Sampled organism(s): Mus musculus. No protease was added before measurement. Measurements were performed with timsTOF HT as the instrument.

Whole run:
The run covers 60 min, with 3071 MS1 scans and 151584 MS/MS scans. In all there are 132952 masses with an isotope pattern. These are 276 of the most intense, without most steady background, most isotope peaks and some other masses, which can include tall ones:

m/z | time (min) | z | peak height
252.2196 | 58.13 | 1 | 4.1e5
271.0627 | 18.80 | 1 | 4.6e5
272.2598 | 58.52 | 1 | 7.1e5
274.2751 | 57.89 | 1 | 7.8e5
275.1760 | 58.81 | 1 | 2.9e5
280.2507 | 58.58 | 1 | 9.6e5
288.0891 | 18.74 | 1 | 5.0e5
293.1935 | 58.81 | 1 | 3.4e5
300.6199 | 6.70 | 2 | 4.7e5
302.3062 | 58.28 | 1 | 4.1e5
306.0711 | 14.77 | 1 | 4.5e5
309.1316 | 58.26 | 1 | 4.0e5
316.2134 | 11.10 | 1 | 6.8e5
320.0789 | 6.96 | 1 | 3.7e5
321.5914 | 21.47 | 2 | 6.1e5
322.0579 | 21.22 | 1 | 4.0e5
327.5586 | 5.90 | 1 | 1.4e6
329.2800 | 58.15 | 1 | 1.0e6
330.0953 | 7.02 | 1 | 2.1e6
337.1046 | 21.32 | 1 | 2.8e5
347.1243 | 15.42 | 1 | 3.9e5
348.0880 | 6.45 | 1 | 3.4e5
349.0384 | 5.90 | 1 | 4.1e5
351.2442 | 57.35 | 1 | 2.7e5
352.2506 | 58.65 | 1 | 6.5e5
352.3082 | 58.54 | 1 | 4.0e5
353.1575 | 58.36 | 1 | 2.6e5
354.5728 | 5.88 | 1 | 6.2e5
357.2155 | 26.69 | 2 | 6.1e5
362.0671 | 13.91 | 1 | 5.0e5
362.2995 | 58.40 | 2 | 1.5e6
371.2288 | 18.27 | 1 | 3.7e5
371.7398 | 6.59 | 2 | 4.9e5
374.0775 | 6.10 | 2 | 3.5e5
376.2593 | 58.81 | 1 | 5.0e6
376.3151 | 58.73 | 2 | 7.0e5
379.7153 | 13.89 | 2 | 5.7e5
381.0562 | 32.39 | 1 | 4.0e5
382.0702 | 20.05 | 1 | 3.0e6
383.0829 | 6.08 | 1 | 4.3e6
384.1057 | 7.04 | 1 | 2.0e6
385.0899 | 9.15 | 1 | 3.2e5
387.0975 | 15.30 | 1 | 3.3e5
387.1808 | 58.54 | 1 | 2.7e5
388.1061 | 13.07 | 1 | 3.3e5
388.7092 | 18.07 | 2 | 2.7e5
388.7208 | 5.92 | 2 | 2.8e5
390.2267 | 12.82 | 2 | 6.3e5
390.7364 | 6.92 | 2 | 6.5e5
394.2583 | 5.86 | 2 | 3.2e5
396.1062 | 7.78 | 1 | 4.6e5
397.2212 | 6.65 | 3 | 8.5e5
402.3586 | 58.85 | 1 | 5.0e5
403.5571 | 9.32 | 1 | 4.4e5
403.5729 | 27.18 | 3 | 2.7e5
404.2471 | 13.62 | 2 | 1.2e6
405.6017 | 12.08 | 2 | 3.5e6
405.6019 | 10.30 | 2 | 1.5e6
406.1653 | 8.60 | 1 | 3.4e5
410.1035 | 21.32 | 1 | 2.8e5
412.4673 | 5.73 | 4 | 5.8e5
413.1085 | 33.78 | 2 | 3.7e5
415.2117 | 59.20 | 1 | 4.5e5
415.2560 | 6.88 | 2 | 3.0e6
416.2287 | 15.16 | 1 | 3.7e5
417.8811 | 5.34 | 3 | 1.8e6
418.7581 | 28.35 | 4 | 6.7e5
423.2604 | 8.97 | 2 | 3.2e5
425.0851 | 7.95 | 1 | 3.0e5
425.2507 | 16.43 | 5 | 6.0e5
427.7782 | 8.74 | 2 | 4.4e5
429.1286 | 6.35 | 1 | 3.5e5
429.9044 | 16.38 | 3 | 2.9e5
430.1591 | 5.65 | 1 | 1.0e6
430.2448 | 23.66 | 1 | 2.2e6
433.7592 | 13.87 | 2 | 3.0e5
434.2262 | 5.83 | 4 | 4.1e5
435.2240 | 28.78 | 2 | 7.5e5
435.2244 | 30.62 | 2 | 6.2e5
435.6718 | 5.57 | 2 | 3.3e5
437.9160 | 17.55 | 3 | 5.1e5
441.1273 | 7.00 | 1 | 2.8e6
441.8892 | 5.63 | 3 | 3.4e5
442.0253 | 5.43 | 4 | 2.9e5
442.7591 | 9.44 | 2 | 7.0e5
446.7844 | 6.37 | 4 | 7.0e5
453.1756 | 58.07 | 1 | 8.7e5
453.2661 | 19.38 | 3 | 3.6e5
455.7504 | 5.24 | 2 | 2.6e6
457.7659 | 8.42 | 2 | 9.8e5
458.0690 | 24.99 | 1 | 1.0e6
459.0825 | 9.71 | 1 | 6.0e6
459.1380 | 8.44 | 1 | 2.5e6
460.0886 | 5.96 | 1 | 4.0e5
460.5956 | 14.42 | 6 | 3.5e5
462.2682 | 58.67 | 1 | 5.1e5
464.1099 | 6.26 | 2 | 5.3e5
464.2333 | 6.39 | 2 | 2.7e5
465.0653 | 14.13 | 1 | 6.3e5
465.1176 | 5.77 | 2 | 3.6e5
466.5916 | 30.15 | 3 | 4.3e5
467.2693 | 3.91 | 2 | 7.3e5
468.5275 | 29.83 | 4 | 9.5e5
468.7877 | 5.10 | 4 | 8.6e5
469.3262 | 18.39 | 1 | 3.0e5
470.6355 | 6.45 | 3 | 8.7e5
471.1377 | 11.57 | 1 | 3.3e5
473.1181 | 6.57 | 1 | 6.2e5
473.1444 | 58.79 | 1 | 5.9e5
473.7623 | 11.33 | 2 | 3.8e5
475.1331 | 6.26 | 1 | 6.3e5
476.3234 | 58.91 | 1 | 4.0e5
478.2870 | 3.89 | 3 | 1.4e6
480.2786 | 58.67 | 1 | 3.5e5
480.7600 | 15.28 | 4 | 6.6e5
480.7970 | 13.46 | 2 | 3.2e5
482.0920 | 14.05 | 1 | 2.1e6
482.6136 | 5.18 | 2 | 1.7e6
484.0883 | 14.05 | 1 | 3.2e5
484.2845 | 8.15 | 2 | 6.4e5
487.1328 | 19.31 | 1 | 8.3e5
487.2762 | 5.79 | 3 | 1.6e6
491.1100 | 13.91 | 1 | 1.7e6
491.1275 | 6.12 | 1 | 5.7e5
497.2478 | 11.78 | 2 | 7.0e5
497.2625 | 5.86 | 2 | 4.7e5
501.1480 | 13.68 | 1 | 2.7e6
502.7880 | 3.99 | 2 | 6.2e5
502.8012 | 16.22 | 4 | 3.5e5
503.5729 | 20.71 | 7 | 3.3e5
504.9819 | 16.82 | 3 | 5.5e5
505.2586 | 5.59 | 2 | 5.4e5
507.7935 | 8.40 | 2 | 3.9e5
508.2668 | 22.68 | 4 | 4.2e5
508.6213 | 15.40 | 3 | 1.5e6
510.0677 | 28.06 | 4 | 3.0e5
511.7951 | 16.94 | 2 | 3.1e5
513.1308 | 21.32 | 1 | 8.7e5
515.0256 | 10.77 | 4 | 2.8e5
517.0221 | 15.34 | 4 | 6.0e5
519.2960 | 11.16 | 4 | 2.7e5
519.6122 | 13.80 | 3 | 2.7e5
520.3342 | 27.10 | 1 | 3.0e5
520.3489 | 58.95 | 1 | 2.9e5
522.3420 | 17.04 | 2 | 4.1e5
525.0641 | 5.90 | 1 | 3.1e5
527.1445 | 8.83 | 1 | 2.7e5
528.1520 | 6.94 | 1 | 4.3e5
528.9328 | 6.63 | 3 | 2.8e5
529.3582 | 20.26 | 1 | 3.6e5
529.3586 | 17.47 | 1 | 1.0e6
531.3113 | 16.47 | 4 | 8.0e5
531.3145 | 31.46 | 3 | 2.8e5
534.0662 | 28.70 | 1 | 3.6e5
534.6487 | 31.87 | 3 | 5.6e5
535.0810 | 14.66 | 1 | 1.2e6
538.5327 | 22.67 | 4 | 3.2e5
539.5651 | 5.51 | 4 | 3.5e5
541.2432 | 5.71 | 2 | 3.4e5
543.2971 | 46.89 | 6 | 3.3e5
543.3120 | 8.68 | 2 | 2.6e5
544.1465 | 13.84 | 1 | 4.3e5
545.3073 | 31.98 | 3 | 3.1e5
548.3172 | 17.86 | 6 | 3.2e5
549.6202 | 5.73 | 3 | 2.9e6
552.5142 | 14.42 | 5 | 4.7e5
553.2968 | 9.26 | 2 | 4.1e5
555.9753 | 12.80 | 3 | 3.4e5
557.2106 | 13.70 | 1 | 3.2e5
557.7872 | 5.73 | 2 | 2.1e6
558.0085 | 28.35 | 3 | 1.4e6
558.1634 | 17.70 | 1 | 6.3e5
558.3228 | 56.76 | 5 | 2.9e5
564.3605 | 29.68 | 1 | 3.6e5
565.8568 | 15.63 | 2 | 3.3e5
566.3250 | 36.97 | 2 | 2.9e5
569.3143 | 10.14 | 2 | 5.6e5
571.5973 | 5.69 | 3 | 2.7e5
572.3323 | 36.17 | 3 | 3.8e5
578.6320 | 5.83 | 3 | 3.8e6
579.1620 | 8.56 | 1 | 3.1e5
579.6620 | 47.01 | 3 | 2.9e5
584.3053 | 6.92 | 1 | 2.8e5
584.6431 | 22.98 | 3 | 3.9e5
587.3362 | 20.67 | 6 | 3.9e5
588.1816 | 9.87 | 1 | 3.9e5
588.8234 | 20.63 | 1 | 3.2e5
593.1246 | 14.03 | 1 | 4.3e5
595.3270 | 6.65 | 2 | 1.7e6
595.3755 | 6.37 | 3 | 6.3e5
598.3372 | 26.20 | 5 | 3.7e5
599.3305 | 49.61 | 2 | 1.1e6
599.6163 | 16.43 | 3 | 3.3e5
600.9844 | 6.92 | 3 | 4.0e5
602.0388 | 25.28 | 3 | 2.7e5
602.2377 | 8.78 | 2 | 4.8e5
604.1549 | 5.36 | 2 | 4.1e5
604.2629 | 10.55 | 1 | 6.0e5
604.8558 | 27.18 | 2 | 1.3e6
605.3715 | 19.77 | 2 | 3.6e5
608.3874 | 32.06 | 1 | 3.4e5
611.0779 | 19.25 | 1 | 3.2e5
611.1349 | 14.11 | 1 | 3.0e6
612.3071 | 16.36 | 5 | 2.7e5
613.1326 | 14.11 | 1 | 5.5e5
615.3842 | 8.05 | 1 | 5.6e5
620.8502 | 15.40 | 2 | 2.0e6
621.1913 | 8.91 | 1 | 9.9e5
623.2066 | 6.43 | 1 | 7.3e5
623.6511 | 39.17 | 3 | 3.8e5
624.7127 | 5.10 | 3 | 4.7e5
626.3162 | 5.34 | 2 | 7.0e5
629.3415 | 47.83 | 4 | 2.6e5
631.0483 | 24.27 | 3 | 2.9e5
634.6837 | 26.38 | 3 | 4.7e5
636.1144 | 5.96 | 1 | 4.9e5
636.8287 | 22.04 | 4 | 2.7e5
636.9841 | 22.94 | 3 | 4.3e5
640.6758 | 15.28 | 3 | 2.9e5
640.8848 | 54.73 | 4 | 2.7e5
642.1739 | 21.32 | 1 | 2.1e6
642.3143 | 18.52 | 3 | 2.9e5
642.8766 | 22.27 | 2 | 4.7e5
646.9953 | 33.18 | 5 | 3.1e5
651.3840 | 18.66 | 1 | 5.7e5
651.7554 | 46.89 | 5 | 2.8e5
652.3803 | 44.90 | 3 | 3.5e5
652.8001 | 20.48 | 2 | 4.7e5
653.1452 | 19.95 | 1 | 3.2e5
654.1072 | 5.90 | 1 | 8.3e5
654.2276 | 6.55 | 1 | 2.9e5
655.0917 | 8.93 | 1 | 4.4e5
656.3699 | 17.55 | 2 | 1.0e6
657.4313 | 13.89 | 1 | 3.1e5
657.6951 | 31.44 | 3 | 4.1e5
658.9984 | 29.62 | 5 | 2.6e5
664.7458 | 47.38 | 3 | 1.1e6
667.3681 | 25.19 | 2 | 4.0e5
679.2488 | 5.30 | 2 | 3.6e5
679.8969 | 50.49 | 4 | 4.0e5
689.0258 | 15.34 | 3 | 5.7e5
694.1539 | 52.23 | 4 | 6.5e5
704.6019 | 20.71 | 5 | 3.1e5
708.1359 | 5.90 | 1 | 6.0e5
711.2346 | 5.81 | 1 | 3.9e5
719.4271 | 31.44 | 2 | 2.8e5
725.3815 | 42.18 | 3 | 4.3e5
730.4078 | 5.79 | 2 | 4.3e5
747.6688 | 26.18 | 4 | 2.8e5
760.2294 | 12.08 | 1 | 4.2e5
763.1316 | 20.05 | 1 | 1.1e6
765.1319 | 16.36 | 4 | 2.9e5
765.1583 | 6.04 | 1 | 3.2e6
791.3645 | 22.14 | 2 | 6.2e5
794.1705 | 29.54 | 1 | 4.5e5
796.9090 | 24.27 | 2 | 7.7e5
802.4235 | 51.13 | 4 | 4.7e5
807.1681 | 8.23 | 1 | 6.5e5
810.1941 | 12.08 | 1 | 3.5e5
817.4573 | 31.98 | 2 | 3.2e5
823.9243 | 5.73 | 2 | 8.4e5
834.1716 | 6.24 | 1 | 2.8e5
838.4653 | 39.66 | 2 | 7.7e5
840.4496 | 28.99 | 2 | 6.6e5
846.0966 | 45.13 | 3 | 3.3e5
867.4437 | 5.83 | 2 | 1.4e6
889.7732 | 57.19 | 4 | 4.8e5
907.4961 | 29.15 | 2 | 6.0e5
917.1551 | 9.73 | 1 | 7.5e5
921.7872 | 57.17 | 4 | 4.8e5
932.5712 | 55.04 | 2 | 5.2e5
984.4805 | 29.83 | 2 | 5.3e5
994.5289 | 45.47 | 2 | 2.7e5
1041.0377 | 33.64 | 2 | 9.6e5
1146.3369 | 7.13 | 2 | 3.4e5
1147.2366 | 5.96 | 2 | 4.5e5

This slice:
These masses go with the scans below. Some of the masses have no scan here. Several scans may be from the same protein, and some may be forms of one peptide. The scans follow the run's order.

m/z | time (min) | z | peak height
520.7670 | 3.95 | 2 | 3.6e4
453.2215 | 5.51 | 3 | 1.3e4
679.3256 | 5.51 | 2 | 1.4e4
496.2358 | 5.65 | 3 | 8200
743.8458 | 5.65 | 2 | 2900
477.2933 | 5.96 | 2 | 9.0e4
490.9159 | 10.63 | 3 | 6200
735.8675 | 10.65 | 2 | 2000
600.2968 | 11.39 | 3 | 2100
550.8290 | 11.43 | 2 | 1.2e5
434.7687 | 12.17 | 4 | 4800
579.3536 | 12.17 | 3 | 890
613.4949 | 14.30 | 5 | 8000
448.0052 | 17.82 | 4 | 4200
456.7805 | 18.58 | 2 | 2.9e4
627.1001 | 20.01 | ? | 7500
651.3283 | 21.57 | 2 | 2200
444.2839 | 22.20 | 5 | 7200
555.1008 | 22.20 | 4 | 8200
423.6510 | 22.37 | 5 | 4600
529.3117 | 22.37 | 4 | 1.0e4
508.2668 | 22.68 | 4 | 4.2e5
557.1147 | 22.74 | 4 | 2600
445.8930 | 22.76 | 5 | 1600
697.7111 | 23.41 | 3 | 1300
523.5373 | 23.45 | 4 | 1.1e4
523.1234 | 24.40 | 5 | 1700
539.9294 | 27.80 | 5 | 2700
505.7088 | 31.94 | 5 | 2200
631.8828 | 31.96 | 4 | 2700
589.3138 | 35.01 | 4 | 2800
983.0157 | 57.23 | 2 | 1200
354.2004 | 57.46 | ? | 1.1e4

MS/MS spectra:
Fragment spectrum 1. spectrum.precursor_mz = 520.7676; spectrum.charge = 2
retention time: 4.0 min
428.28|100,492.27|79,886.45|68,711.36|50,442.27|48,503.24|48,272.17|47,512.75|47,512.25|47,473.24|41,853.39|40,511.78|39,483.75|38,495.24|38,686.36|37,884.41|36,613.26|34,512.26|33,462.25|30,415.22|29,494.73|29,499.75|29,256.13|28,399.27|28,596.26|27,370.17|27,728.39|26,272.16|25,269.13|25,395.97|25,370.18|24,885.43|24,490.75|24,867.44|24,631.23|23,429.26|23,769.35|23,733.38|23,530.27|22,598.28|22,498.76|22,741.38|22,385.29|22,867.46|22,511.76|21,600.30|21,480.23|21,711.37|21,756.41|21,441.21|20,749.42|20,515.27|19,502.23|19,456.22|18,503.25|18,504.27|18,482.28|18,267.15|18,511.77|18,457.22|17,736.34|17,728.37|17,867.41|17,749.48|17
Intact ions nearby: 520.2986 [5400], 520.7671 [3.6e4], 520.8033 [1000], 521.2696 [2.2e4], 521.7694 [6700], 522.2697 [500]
Sequence: GPGTGQDRPR (prob. 0.99)
Fragment ions:
y3 428.28
y8 886.45
y6-NH3 711.36
y2 272.17
y9-NH3^2+ 483.75
b7 613.26
precursor-NH3^2+ 512.26
y7^2+ 415.22
b5 370.17
y6 728.39
b8 769.35
precursor-H2O^2+ 511.76
int PGTGQ 441.21
int GQDR 457.22

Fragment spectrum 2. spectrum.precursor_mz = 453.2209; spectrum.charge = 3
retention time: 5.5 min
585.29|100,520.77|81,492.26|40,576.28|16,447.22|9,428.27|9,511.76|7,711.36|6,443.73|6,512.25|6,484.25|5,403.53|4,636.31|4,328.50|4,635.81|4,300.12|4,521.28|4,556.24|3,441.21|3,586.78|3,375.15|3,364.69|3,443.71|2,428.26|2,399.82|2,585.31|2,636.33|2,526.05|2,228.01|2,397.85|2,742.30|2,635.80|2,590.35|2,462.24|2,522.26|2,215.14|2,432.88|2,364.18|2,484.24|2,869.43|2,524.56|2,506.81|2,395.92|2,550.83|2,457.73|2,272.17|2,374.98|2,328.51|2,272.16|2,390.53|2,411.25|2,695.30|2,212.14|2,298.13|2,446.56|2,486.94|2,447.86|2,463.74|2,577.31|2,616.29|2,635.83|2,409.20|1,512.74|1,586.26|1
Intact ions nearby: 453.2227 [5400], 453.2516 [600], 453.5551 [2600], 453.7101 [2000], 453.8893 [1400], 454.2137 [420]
Sequence: STEGPGTGQDRPR (prob. 0.99)
Fragment ions:
y11^2+ 585.29
y10^2+ 520.77
y9^2+ 492.26
y11-H2O^2+ 576.28
precursor-H2O^3+ 447.22
y3 428.27
y10-H2O^2+ 511.76
y6-NH3 711.36
y8^2+ 443.73
y10-NH3^2+ 512.25
y12^2+ 13C 636.31
y12^2+ 635.81
b3-H2O 300.12
int PGTGQD 556.24
b4 375.15
y6^2+ 364.69
y8-NH3 869.43
y2 272.17
y4^2+ 272.16
y11^3+ 390.53
y3-NH3 411.25

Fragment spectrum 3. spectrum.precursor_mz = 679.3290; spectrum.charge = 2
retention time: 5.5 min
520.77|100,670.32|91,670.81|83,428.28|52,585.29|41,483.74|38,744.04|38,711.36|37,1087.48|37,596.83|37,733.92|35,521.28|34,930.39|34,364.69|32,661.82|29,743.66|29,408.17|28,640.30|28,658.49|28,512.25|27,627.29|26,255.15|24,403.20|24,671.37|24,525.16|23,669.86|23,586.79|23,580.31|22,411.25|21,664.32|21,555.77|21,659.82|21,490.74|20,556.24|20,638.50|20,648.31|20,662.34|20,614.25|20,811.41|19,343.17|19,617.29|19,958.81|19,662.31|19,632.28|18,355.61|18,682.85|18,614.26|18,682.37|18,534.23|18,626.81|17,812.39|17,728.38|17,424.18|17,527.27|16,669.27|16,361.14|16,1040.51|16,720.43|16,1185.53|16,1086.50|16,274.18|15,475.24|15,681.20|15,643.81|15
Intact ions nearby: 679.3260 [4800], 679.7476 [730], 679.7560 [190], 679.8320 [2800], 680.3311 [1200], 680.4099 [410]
Same neutral mass as scan 2, at another charge and at about the same time. Shared peaks include that scan's y3, y6^2+, y10^2+ and y11^2+.
Sequence: STEGPGTGQDRPR (prob. 0.99)
Fragment ions:
y10^2+ 520.77
precursor-H2O^2+ 670.32
precursor-NH3^2+ 670.81
y3 428.28
y11^2+ 585.29
y9-NH3^2+ 483.74
y6-NH3 711.36
b10 930.39
y6^2+ 364.69
y10-NH3^2+ 512.25
y2-NH3 255.15
y5 671.37
y3-NH3 411.25
int PGTGQD 556.24
y7-H2O 811.41
y12-H2O^2+ 626.81
y7-NH3 812.39
y6 728.38
y10 1040.51
b11 1086.50

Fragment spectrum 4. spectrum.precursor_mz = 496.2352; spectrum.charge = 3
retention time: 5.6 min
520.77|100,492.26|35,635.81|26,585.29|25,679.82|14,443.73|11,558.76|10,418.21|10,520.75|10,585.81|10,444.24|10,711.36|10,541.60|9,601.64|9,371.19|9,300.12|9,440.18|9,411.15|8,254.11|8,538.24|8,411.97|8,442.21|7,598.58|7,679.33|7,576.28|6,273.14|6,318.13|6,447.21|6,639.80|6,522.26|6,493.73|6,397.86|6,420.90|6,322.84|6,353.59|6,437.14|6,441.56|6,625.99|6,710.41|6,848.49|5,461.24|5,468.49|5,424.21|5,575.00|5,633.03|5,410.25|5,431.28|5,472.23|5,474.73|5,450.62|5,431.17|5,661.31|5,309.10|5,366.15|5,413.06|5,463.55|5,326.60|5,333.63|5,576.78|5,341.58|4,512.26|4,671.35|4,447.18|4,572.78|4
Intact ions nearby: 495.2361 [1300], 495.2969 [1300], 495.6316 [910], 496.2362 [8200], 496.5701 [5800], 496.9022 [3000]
Compared with scan 2, the neutral mass is about 129.04 Da heavier. The peaks in common include scan 2's y8^2+, y9^2+, y10^2+, y11^2+ and y12^2+.
Sequence: ESTEGPGTGQDRPR (prob. 0.99)
Fragment ions:
y10^2+ 520.77
y9^2+ 492.26
y12^2+ 635.81
y11^2+ 585.29
y8^2+ 443.73
y6-NH3 711.36
b3-H2O 300.12
y13^2+ 679.33
y11-H2O^2+ 576.28
b3 318.13
y12^3+ 424.21
y11-NH3^2+ 576.78
y10-NH3^2+ 512.26
y5 671.35
b4 447.18

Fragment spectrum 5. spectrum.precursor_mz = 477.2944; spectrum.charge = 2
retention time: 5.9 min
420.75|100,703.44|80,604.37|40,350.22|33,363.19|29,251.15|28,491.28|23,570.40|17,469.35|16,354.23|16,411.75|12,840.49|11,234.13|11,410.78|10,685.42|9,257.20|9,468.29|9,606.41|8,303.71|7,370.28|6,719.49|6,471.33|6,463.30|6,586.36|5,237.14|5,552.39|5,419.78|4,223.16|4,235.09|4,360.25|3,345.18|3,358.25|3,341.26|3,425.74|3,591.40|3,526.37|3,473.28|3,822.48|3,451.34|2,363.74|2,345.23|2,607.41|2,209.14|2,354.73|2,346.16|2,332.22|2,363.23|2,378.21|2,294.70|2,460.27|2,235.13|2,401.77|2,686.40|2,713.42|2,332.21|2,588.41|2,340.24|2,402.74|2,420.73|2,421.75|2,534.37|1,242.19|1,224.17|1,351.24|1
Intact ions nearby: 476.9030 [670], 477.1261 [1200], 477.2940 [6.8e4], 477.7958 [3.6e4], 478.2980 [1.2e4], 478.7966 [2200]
Sequence: IHVLKKTD (prob. 0.99)
Fragment ions:
y7^2+ 420.75
y6 703.44
y5 604.37
b3 350.22
y3 363.19
b2 251.15
y4 491.28
int VLKK 469.35
y7-H2O^2+ 411.75
y7 840.49
b7^2+ 410.78
y6-H2O 685.42
int KK 257.20
precursor-H2O^2+ 468.29
int LKK 370.28
b6 719.49
int LKKT 471.33
b4 463.30
y5-H2O 586.36
y4-H2O^2+ 237.14
a2 223.16
y2 235.09
b6^2+ 360.25
y3-H2O 345.18
int KKT 358.25
int VLK 341.26
b5 591.40
y4-H2O 473.28
y7-H2O 822.48
y3-NH3 346.16
b7-H2O^2+ 401.77
b3-H2O 332.21
int KKT-H2O 340.24
b6-H2O^2+ 351.24

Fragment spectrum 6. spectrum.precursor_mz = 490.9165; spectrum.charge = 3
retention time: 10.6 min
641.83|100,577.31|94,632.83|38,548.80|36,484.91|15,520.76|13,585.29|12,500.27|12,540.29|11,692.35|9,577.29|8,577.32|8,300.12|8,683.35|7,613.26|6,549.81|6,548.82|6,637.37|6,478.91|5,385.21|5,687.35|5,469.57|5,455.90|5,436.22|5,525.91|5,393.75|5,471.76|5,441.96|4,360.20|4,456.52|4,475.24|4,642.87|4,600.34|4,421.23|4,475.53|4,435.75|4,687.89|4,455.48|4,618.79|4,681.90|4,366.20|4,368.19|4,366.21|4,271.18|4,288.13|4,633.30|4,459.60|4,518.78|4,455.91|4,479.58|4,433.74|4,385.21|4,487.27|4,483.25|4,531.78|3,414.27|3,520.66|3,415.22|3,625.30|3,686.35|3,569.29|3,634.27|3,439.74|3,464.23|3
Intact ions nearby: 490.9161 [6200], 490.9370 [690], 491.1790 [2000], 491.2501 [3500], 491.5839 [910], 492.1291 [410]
Compared with scan 3, this peptide measures about 113.08 Da heavier. Shifted by that mass, divided by the ion's charge: that scan's y6^2+ to 421.23 (y7^2+ here), y10^2+ to 577.31 (y11^2+ here), y11^2+ to 641.83 (y12^2+ here).
Sequence: STEGPGTGQDRPRL (prob. 0.99)
Fragment ions:
y12^2+ 641.83
y11^2+ 577.31
y12-H2O^2+ 632.83
y10^2+ 548.80
precursor-H2O^3+ 484.91
y9^2+ 500.27
y10-NH3^2+ 540.29
y13^2+ 692.35
b3-H2O 300.12
y13-H2O^2+ 683.35
y11^3+ 385.21
y8^2+ 471.76
y7^2+ 421.23
y4^2+ 271.18

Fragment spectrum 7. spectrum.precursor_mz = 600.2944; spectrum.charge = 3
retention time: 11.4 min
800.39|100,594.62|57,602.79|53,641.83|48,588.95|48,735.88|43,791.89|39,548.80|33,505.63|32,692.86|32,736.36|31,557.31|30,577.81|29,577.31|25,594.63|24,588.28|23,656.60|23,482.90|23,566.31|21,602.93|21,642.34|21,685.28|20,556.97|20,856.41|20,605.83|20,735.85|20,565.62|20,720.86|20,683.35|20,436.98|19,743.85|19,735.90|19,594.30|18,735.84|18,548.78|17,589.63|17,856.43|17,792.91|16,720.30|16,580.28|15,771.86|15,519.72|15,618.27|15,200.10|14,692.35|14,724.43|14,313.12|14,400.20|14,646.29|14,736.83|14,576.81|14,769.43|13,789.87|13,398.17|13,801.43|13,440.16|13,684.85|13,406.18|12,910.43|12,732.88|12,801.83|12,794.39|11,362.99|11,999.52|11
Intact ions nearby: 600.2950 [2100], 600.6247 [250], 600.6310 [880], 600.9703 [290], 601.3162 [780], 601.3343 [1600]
Compared with scan 6, the neutral mass is about 328.13 Da heavier. Recurring here: that scan's y10^2+, y11^2+, y12^2+ and y13^2+.
Sequence: AQESTEGPGTGQDRPRL (prob. 0.90)
Fragment ions:
y15^2+ 800.39
precursor-NH3^3+ 594.62
y12^2+ 641.83
y14^2+ 735.88
y15-NH3^2+ 791.89
y10^2+ 548.80
y11^2+ 577.31
precursor-H2O^3+ 13C 594.63
b7-H2O 685.28
y13-H2O^2+ 683.35
precursor-H2O^3+ 594.30
b2 200.10
y13^2+ 692.35
b4-H2O 398.17
y9 999.52

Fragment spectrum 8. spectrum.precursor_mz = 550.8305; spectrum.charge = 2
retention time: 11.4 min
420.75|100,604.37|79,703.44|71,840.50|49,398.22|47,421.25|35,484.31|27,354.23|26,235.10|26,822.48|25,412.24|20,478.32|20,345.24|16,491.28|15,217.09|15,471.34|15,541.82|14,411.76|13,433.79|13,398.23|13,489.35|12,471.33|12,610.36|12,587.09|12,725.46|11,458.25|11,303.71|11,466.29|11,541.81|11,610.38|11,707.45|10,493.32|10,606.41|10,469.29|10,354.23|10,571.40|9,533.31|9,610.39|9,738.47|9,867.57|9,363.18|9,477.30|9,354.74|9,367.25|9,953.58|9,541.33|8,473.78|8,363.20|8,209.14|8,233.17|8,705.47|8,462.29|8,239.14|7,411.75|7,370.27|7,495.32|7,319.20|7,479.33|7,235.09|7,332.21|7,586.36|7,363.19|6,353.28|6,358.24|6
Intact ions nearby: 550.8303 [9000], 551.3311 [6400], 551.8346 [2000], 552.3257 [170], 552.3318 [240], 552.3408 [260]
Against scan 5, this peptide measures about 147.07 Da heavier. The peaks in common include that scan's y2, y3, y4, y5, y6, y7 and y7^2+. Moved by the same mass, divided by the ion's charge: that scan's b2 to 398.22 (b3 here), b4 to 610.38 (b5 here), b5 to 738.47 (b6 here), b6^2+ to 433.79 (b7^2+ here), b7^2+ to 484.31 (b8^2+ here).
Sequence: FIHVLKKTD (prob. 0.99)
Fragment ions:
y7^2+ 420.75
y5 604.37
y6 703.44
y7 840.50
b3 398.22
b8^2+ 484.31
y7-H2O 822.48
y7-NH3^2+ 412.24
int HVLK 478.32
y4 491.28
precursor-H2O^2+ 541.82
b7^2+ 433.79
int LKKT 471.33
b5 610.38
b6 738.47
y8^2+ 477.30
y8 953.58
a2 233.17
y7-H2O^2+ 411.75
y2 235.09
y5-H2O 586.36
y3 363.19
int KKT 358.24

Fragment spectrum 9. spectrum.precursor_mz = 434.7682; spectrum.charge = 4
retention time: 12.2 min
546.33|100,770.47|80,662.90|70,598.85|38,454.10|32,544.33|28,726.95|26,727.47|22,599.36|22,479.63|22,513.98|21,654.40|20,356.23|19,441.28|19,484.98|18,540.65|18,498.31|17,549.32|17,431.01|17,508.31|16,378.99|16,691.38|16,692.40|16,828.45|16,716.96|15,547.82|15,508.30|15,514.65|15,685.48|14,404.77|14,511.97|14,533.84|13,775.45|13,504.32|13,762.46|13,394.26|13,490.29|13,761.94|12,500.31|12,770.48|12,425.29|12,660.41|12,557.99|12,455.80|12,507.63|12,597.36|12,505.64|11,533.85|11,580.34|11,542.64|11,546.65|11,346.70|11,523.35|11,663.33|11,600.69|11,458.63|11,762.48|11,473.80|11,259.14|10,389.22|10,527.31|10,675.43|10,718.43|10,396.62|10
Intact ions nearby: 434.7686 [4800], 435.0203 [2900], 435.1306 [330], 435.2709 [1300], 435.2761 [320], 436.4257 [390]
Sequence: VPSKKVRLHFLQRQ (prob. 0.99)
Fragment ions:
y13^3+ 546.33
y12^2+ 770.47
y10^2+ 662.90
y9^2+ 598.85
y4 544.33
y11^2+ 726.95
y12^3+ 513.98
y10-NH3^2+ 654.40
y11^3+ 484.98
y8^2+ 549.32
y5 691.38
y6 828.45
y12-NH3^2+ 761.94
y11-NH3^2+ 718.43

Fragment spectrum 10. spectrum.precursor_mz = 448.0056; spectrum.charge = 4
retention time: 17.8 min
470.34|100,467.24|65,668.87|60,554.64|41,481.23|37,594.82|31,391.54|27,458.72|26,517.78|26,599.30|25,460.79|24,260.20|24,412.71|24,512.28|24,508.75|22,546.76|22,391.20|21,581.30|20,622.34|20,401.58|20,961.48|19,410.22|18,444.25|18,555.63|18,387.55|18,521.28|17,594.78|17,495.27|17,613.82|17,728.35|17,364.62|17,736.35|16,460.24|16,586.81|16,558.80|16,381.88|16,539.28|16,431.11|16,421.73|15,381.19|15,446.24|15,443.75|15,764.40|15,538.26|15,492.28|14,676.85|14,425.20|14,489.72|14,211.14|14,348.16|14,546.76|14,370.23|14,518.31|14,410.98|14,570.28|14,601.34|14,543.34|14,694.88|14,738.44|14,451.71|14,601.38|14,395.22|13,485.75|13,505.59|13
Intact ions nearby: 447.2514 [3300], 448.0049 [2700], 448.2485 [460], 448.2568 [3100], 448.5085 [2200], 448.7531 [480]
Sequence: KVPQHKDFAHMPLLK (prob. 0.90)
Fragment ions:
y4 470.34
y11^2+ 668.87
b10^2+ 594.82
b9-NH3^2+ 517.78
y2 260.20
y13^3+ 521.28
int HKD 381.19
y11^3+ 446.24
precursor-NH3^4+ 443.75
b2-NH3 211.14
y6 738.44
y5 601.38

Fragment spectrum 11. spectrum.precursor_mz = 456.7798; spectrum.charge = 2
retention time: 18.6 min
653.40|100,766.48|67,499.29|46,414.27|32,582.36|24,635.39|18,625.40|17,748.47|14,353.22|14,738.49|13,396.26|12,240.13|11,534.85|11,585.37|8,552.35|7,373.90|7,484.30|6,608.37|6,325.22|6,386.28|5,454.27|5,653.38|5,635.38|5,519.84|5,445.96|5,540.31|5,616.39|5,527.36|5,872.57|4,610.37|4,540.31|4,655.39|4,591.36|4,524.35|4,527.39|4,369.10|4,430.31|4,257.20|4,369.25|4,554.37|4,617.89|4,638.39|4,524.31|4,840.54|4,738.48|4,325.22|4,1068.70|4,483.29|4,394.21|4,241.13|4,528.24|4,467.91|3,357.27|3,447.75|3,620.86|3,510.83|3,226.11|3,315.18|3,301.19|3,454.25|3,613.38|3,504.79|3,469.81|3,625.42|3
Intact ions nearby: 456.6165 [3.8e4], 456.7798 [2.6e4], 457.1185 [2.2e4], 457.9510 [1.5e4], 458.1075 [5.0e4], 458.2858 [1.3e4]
Sequence: KATIPAALQ (prob. 0.99)
Fragment ions:
b7 653.40
b8 766.48
y5 499.29
b4 414.27
b6 582.36
b7-H2O 635.39
a7 625.40
b8-H2O 748.47
int IPAA 353.22
a8 738.49
b4-H2O 396.26
int PAA 240.13
a4 386.28
a6 554.37
b3 301.19

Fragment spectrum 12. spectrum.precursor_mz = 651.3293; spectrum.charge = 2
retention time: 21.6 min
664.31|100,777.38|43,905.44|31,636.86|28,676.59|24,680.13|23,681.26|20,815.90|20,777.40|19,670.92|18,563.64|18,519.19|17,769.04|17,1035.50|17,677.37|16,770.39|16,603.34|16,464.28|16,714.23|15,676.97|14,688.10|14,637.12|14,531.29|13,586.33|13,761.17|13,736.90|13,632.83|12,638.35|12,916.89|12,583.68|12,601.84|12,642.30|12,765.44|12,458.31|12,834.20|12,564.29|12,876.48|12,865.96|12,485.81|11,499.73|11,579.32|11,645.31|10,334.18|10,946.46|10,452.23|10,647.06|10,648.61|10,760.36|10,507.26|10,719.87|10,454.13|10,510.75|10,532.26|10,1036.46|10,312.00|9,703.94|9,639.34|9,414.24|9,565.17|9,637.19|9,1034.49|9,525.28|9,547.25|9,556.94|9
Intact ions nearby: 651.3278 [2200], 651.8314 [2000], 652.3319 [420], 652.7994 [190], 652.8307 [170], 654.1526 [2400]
Sequence: GPIEQLPDYNR (prob. 0.99)
Fragment ions:
y5 664.31
y6 777.38
y7 905.44
b6 638.35
y3 452.23
y6-NH3 760.36
b5-H2O 507.26
y8 1034.49

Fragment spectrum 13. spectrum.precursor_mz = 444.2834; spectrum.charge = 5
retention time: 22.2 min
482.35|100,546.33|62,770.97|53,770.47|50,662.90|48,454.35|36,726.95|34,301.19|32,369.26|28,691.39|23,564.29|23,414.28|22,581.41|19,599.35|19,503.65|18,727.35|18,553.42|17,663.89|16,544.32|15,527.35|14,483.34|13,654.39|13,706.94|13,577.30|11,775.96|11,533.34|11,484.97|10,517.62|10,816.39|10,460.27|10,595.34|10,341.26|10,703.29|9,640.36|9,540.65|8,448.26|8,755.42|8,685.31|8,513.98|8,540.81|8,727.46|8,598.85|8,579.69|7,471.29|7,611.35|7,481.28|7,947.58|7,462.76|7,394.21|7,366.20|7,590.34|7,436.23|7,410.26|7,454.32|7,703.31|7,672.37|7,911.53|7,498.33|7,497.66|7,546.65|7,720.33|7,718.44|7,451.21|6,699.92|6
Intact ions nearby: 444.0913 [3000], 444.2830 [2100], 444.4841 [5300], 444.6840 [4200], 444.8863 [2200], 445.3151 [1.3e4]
Against scan 9, the neutral mass is about 481.34 Da heavier. The peaks in common include scan 9's y5, y9^2+, y10^2+, y11^2+, y11^3+, y12^2+, y12^3+ and y13^3+.
Sequence: RIVLVPSKKVRLHFLQRQ (prob. 0.99)
Fragment ions:
b4 482.35
y13^3+ 546.33
y12^2+ 13C 770.97
y12^2+ 770.47
y10^2+ 662.90
a4 454.35
y11^2+ 726.95
b3 369.26
y5 691.39
b5 581.41
a5 553.42
y4 544.32
y10-NH3^2+ 654.39
y11^3+ 484.97
a3 341.26
y12^3+ 513.98
y8-NH3^2+ 540.81
y9^2+ 598.85
y7-NH3^2+ 462.76
y9-NH3^2+ 590.34
y11-NH3^2+ 718.44

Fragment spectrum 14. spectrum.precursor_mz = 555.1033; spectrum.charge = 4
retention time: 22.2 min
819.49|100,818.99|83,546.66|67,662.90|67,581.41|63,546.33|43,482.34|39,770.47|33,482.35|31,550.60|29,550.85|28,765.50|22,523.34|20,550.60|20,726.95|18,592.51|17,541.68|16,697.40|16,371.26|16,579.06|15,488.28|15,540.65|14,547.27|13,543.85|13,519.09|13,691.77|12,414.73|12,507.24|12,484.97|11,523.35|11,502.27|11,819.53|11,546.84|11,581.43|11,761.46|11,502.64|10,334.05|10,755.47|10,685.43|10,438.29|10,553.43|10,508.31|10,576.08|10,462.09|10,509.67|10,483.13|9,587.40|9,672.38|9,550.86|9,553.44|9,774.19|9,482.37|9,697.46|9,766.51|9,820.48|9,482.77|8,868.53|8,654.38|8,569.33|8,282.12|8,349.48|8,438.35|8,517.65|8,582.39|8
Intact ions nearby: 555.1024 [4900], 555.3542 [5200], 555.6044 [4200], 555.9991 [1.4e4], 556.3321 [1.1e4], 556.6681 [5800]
Same neutral mass as scan 13, in a different charge state and at about the same time. The peaks in common include scan 13's b4, b5, y10^2+, y11^2+, y11^3+, y12^2+ and y13^3+.
Sequence: RIVLVPSKKVRLHFLQRQ (prob. 0.90)
Fragment ions:
y13^2+ 13C 819.49
y13^2+ 818.99
y13^3+ 13C 546.66
y10^2+ 662.90
b5 581.41
y13^3+ 546.33
y12^2+ 770.47
b4 482.35
precursor-H2O^4+ 550.60
precursor-NH3^4+ 550.85
b7 765.50
y11^2+ 726.95
y6^2+ 414.73
y11^3+ 484.97
y12-H2O^2+ 761.46
b8-H2O^2+ 438.29
b13^3+ 509.67
y14^2+ 868.53
y10-NH3^2+ 654.38

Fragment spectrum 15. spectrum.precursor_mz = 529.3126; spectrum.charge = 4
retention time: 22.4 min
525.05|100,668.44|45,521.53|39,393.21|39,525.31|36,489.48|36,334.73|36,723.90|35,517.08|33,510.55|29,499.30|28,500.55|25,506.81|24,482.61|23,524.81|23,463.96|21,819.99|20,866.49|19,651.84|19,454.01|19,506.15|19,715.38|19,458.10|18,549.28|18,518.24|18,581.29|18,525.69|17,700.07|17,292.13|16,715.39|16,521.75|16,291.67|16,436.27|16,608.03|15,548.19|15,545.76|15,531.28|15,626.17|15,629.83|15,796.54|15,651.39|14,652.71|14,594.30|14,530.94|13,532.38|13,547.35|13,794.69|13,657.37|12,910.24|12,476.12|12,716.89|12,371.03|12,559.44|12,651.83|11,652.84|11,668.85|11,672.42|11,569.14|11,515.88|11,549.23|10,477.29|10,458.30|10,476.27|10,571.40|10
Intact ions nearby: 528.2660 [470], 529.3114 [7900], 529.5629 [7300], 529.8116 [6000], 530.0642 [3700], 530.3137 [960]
Sequence: YRRTVDREELKPIRLLG (prob. 0.90)
Fragment ions:
precursor-NH3^4+ 525.05
y6 668.44
precursor-NH3^4+ 13C 525.31
y6^2+ 334.73
b11^2+ 723.90
precursor-H2O^4+ 524.81
y14^2+ 819.99
b11-NH3^2+ 715.38
y7 796.54
b9-H2O^2+ 594.30
y4 458.30
b3 476.27
y5 571.40

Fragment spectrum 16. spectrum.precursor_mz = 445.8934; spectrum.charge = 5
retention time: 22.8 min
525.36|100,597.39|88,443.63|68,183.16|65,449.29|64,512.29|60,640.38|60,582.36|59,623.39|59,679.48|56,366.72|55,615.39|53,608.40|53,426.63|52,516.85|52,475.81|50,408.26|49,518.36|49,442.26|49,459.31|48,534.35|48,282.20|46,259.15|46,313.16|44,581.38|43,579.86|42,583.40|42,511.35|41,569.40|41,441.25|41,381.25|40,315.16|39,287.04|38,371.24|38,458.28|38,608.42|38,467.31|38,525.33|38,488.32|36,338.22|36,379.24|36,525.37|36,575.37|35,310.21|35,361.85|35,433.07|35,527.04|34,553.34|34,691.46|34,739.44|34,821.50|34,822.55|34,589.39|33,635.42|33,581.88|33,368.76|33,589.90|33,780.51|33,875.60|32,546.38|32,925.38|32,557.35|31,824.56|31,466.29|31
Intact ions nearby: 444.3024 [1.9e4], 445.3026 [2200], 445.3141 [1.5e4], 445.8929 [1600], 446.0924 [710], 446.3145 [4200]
Sequence: KVLGKGKLPKQPVIVKAKFF (prob. 0.90)
Fragment ions:
b10^2+ 525.36
y4 512.29
y5 640.38
b10-NH3^2+ 516.85
y2 313.16
b6 583.40
y3 441.25
b4-NH3 381.25
y6 739.44
b11^2+ 589.39
b8 824.56

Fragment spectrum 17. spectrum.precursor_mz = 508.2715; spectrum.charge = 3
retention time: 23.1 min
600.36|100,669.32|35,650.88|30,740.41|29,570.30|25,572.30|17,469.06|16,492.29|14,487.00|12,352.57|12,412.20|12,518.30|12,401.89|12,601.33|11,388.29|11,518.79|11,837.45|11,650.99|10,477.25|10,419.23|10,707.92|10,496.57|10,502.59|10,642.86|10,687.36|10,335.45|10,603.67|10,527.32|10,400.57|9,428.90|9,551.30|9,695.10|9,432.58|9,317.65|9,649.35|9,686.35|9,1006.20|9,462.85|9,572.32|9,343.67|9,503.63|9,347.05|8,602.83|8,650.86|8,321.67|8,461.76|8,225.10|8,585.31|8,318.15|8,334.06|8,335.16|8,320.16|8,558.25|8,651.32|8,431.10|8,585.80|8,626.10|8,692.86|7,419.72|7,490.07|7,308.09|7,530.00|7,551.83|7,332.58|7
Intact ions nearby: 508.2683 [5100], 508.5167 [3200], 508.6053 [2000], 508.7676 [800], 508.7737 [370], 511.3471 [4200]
Sequence: KKEADNPGILHPFG (prob. 0.90)
Fragment ions:
b6-NH3 669.32
y7 740.41
y5 570.30
b5 572.30
b8-NH3^2+ 412.20
y8 837.45
b9^2+ 477.25
y8^2+ 419.23
precursor-NH3^3+ 502.59
b6 686.35
b6^2+ 343.67
b12^2+ 650.86
b6-NH3^2+ 335.16
y3 320.16

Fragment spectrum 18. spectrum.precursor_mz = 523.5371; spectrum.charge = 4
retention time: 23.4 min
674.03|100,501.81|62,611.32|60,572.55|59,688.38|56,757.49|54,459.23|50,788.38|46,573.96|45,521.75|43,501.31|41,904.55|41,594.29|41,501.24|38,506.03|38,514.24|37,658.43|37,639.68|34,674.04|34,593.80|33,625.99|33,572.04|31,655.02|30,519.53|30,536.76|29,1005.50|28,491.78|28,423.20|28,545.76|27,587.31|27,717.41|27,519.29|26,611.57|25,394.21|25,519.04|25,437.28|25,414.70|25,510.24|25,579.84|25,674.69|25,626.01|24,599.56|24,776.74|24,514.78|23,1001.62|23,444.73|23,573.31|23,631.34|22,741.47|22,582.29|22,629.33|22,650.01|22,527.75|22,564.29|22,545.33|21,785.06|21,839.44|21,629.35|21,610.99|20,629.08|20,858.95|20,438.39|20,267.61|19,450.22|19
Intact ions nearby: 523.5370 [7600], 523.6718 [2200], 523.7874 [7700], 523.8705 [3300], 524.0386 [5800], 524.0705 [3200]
Sequence: AGSSRKEAESSPFVERLLK (prob. 0.99)
Fragment ions:
y18^3+ 674.03
b17^3+ 611.32
y12^2+ 688.38
y6 757.49
b5 459.23
y8^2+ 501.31
y7 904.55
b12^2+ 594.29
y5 658.43
y17^3+ 655.02
b11-H2O^2+ 536.76
b11^2+ 545.76
precursor-NH3^4+ 519.29
b8^2+ 394.21
precursor-H2O^4+ 519.04
y16^3+ 626.01
y8 1001.62
b9-NH3^2+ 450.22

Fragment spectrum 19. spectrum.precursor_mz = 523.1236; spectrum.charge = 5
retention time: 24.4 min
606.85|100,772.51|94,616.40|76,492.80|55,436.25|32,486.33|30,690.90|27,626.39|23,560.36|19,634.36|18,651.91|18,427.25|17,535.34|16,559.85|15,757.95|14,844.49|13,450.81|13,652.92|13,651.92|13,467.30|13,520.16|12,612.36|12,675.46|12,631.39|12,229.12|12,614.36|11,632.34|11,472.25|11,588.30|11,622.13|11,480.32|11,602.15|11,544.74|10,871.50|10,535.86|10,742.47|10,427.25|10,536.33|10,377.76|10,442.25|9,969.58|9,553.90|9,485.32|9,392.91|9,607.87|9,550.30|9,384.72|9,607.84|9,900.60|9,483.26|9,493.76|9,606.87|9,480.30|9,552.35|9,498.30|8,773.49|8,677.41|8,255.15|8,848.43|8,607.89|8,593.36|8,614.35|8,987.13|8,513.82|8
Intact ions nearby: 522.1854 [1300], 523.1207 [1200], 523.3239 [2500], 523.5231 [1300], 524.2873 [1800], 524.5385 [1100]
Sequence: SVRGLTKELIDPALFAKPSKGKKK (prob. 0.99)
Fragment ions:
b11^2+ 606.85
y7 772.51
y11^2+ 616.40
b9^2+ 492.80
b8^2+ 436.25
y9^2+ 486.33
b13^2+ 690.90
y10^2+ 13C 560.36
b8-H2O^2+ 427.25
y10^2+ 559.85
y14^2+ 757.95
y8^2+ 450.81
y12^2+ 651.92
y13^3+ 467.30
y6 675.46
int ID 229.12
b6 614.36
b8 871.50
b7 742.47
y8 900.60
int PSKGK 498.30
y11-NH3^2+ 607.89

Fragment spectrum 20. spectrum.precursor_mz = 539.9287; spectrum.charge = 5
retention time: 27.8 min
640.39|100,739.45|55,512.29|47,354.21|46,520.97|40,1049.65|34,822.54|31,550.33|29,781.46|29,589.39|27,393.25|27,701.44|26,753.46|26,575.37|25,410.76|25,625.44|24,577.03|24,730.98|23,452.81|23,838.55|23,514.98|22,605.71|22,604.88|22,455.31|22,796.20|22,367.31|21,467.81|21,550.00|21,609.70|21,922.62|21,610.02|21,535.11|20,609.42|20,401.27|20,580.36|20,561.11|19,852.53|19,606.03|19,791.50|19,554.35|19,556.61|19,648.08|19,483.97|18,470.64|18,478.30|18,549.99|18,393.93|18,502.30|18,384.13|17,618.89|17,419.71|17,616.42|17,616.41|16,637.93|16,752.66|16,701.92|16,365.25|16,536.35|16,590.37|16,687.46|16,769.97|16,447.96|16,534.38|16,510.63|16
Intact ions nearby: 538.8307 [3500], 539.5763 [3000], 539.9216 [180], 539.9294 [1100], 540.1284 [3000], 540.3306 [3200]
Against scan 16, this peptide measures about 470.18 Da heavier. Recurring here: scan 16's y4, y5 and y6.
Sequence: SGYYKVLGKGKLPKQPVIVKAKFF (prob. 0.90)
Fragment ions:
y5 640.39
y6 739.45
y4 512.29
y12^2+ 701.44
y7 852.53
b15^3+ 549.99

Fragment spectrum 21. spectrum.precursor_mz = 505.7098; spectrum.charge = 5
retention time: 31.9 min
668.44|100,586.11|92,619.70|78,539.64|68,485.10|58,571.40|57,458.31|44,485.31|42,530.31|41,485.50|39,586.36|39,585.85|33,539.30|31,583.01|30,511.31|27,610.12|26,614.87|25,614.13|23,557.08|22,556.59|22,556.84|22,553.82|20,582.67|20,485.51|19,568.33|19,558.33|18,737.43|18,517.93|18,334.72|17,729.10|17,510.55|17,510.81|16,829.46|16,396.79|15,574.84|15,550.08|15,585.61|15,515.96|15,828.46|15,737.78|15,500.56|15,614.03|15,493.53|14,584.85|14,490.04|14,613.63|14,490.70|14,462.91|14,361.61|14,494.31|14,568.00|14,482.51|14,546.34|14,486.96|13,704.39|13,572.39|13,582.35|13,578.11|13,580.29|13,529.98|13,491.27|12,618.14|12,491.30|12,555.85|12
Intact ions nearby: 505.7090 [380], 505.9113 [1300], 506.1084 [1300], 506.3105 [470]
Relative to scan 15, the neutral mass is about 410.29 Da heavier. Shared peaks include that scan's y4, y5, y6 and y6^2+.
Sequence: AILLYRRTVDREELKPIRLLG (prob. 0.90)
Fragment ions:
y6 668.44
b15^3+ 619.70
y5 571.40
y4 458.31
b8-H2O^2+ 485.31
b13^3+ 539.30
y6^2+ 334.72
b8^2+ 494.31
int LLYR 546.34

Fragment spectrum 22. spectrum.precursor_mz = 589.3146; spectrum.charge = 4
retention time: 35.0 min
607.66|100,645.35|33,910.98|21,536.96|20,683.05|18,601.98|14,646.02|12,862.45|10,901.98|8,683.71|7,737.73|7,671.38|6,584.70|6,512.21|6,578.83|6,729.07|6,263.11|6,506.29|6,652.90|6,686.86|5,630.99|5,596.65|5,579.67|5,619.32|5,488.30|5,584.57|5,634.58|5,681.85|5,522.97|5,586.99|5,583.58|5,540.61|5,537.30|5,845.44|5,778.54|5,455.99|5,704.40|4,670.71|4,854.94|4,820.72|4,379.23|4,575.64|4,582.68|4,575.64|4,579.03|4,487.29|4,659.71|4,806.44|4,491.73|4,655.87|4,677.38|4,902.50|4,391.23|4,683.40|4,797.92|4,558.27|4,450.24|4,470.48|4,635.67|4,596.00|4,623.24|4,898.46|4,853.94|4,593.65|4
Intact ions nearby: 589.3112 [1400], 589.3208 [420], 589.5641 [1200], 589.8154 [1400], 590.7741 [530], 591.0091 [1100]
Sequence: SGYLLPDTKAYGDRIERMLR (prob. 0.90)
Fragment ions:
y15^3+ 607.66
y16^3+ 645.35
y15^2+ 910.98
y13^3+ 536.96
y17^3+ 683.05
y14^2+ 862.45
y15-H2O^2+ 901.98
y11-NH3^2+ 681.85
y5 704.40
y7^2+ 487.29
y14-NH3^2+ 853.94

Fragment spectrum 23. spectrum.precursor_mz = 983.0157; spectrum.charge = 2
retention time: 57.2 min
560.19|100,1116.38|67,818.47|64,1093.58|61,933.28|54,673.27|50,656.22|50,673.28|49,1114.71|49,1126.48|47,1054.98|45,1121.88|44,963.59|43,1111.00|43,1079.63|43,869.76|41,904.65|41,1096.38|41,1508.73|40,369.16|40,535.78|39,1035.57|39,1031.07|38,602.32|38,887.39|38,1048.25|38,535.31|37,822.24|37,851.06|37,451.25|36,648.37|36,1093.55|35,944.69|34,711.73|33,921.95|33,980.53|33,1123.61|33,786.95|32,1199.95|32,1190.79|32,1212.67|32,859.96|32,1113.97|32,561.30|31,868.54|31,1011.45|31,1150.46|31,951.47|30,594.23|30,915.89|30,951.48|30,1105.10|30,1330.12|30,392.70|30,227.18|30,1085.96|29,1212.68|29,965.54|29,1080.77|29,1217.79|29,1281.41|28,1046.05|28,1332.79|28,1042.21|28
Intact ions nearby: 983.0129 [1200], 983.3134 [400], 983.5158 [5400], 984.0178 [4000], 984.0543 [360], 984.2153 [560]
Sequence: (-17.03)-QAMMDIITLFGLTANSKK (prob. 0.90)
Fragment ions:
b5 560.19
y8 818.47
b6 673.27
b8 887.39
y6 648.37
y9 965.54

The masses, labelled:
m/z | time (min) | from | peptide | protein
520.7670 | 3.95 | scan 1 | GPGTGQDRPR | Cyp27a1
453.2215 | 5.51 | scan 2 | STEGPGTGQDRPR | Cyp27a1
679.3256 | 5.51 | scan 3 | STEGPGTGQDRPR | Cyp27a1
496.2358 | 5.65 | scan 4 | ESTEGPGTGQDRPR | Cyp27a1
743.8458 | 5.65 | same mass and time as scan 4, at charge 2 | ESTEGPGTGQDRPR | Cyp27a1
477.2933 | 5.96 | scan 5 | IHVLKKTD | Gnmt
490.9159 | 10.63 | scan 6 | STEGPGTGQDRPRL | Cyp27a1
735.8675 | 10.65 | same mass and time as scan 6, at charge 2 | STEGPGTGQDRPRL | Cyp27a1
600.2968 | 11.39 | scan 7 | AQESTEGPGTGQDRPRL | Cyp27a1
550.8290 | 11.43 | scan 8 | FIHVLKKTD | Gnmt
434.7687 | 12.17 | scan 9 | VPSKKVRLHFLQRQ | Cyp27a1
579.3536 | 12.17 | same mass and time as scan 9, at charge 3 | VPSKKVRLHFLQRQ | Cyp27a1
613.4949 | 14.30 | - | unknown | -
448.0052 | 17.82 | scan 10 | KVPQHKDFAHMPLLK | Cyp27a1
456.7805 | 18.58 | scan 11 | KATIPAALQ | Cyp27a1
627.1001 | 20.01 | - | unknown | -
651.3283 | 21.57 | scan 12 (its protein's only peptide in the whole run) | GPIEQLPDYNR | Uqcrc1 (rests on one peptide)
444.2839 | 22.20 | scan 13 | RIVLVPSKKVRLHFLQRQ | Cyp27a1
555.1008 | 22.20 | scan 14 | RIVLVPSKKVRLHFLQRQ | Cyp27a1
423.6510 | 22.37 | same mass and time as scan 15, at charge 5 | YRRTVDREELKPIRLLG | Cpt1a
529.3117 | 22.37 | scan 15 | YRRTVDREELKPIRLLG | Cpt1a
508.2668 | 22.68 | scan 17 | KKEADNPGILHPFG | Cyp27a1
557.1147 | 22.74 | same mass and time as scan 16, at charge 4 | KVLGKGKLPKQPVIVKAKFF | Rpl27a
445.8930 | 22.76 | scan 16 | KVLGKGKLPKQPVIVKAKFF | Rpl27a
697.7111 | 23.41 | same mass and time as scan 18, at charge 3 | AGSSRKEAESSPFVERLLK | Hsp90b1
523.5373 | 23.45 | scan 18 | AGSSRKEAESSPFVERLLK | Hsp90b1
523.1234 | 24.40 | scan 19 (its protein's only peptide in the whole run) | SVRGLTKELIDPALFAKPSKGKKK | Sde2 (rests on one peptide)
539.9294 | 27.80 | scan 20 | SGYYKVLGKGKLPKQPVIVKAKFF | Rpl27a
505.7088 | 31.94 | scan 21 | AILLYRRTVDREELKPIRLLG | Cpt1a
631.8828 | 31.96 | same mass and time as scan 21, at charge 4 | AILLYRRTVDREELKPIRLLG | Cpt1a
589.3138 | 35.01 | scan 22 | SGYLLPDTKAYGDRIERMLR | Hsp90b1
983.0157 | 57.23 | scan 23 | (-17.03)-QAMMDIITLFGLTANSKK | Cpt1a
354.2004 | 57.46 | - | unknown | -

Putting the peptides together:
- Scans 1, 2, 3, 4, 6, 7, 9, 10, 11, 13, 14 and 17: 10 peptides of Sterol 26-hydroxylase, mitochondrial (Cyp27a1, Q9DBG1). These scans cover residues 31-56, 375-389, 455-468 and 516-533 of its 533 residues.
- Scans 5 and 8: 2 peptides of Glycine N-methyltransferase (Gnmt, Q9QXF8). These scans cover residues 285-293 of its 293 residues.
- Scans 15, 21 and 23: 3 peptides of Carnitine O-palmitoyltransferase 1, liver isoform (Cpt1a, P97742). These scans cover residues 278-298 and 756-773 of its 773 residues.
- Scans 16 and 20: 2 peptides of Large ribosomal subunit protein uL15 (Rpl27a, P14115). These scans cover residues 106-129 of its 148 residues.
- Scans 18 and 22: 2 peptides of Endoplasmin (Hsp90b1, P08113). These scans cover residues 542-560 and 725-744 of its 802 residues.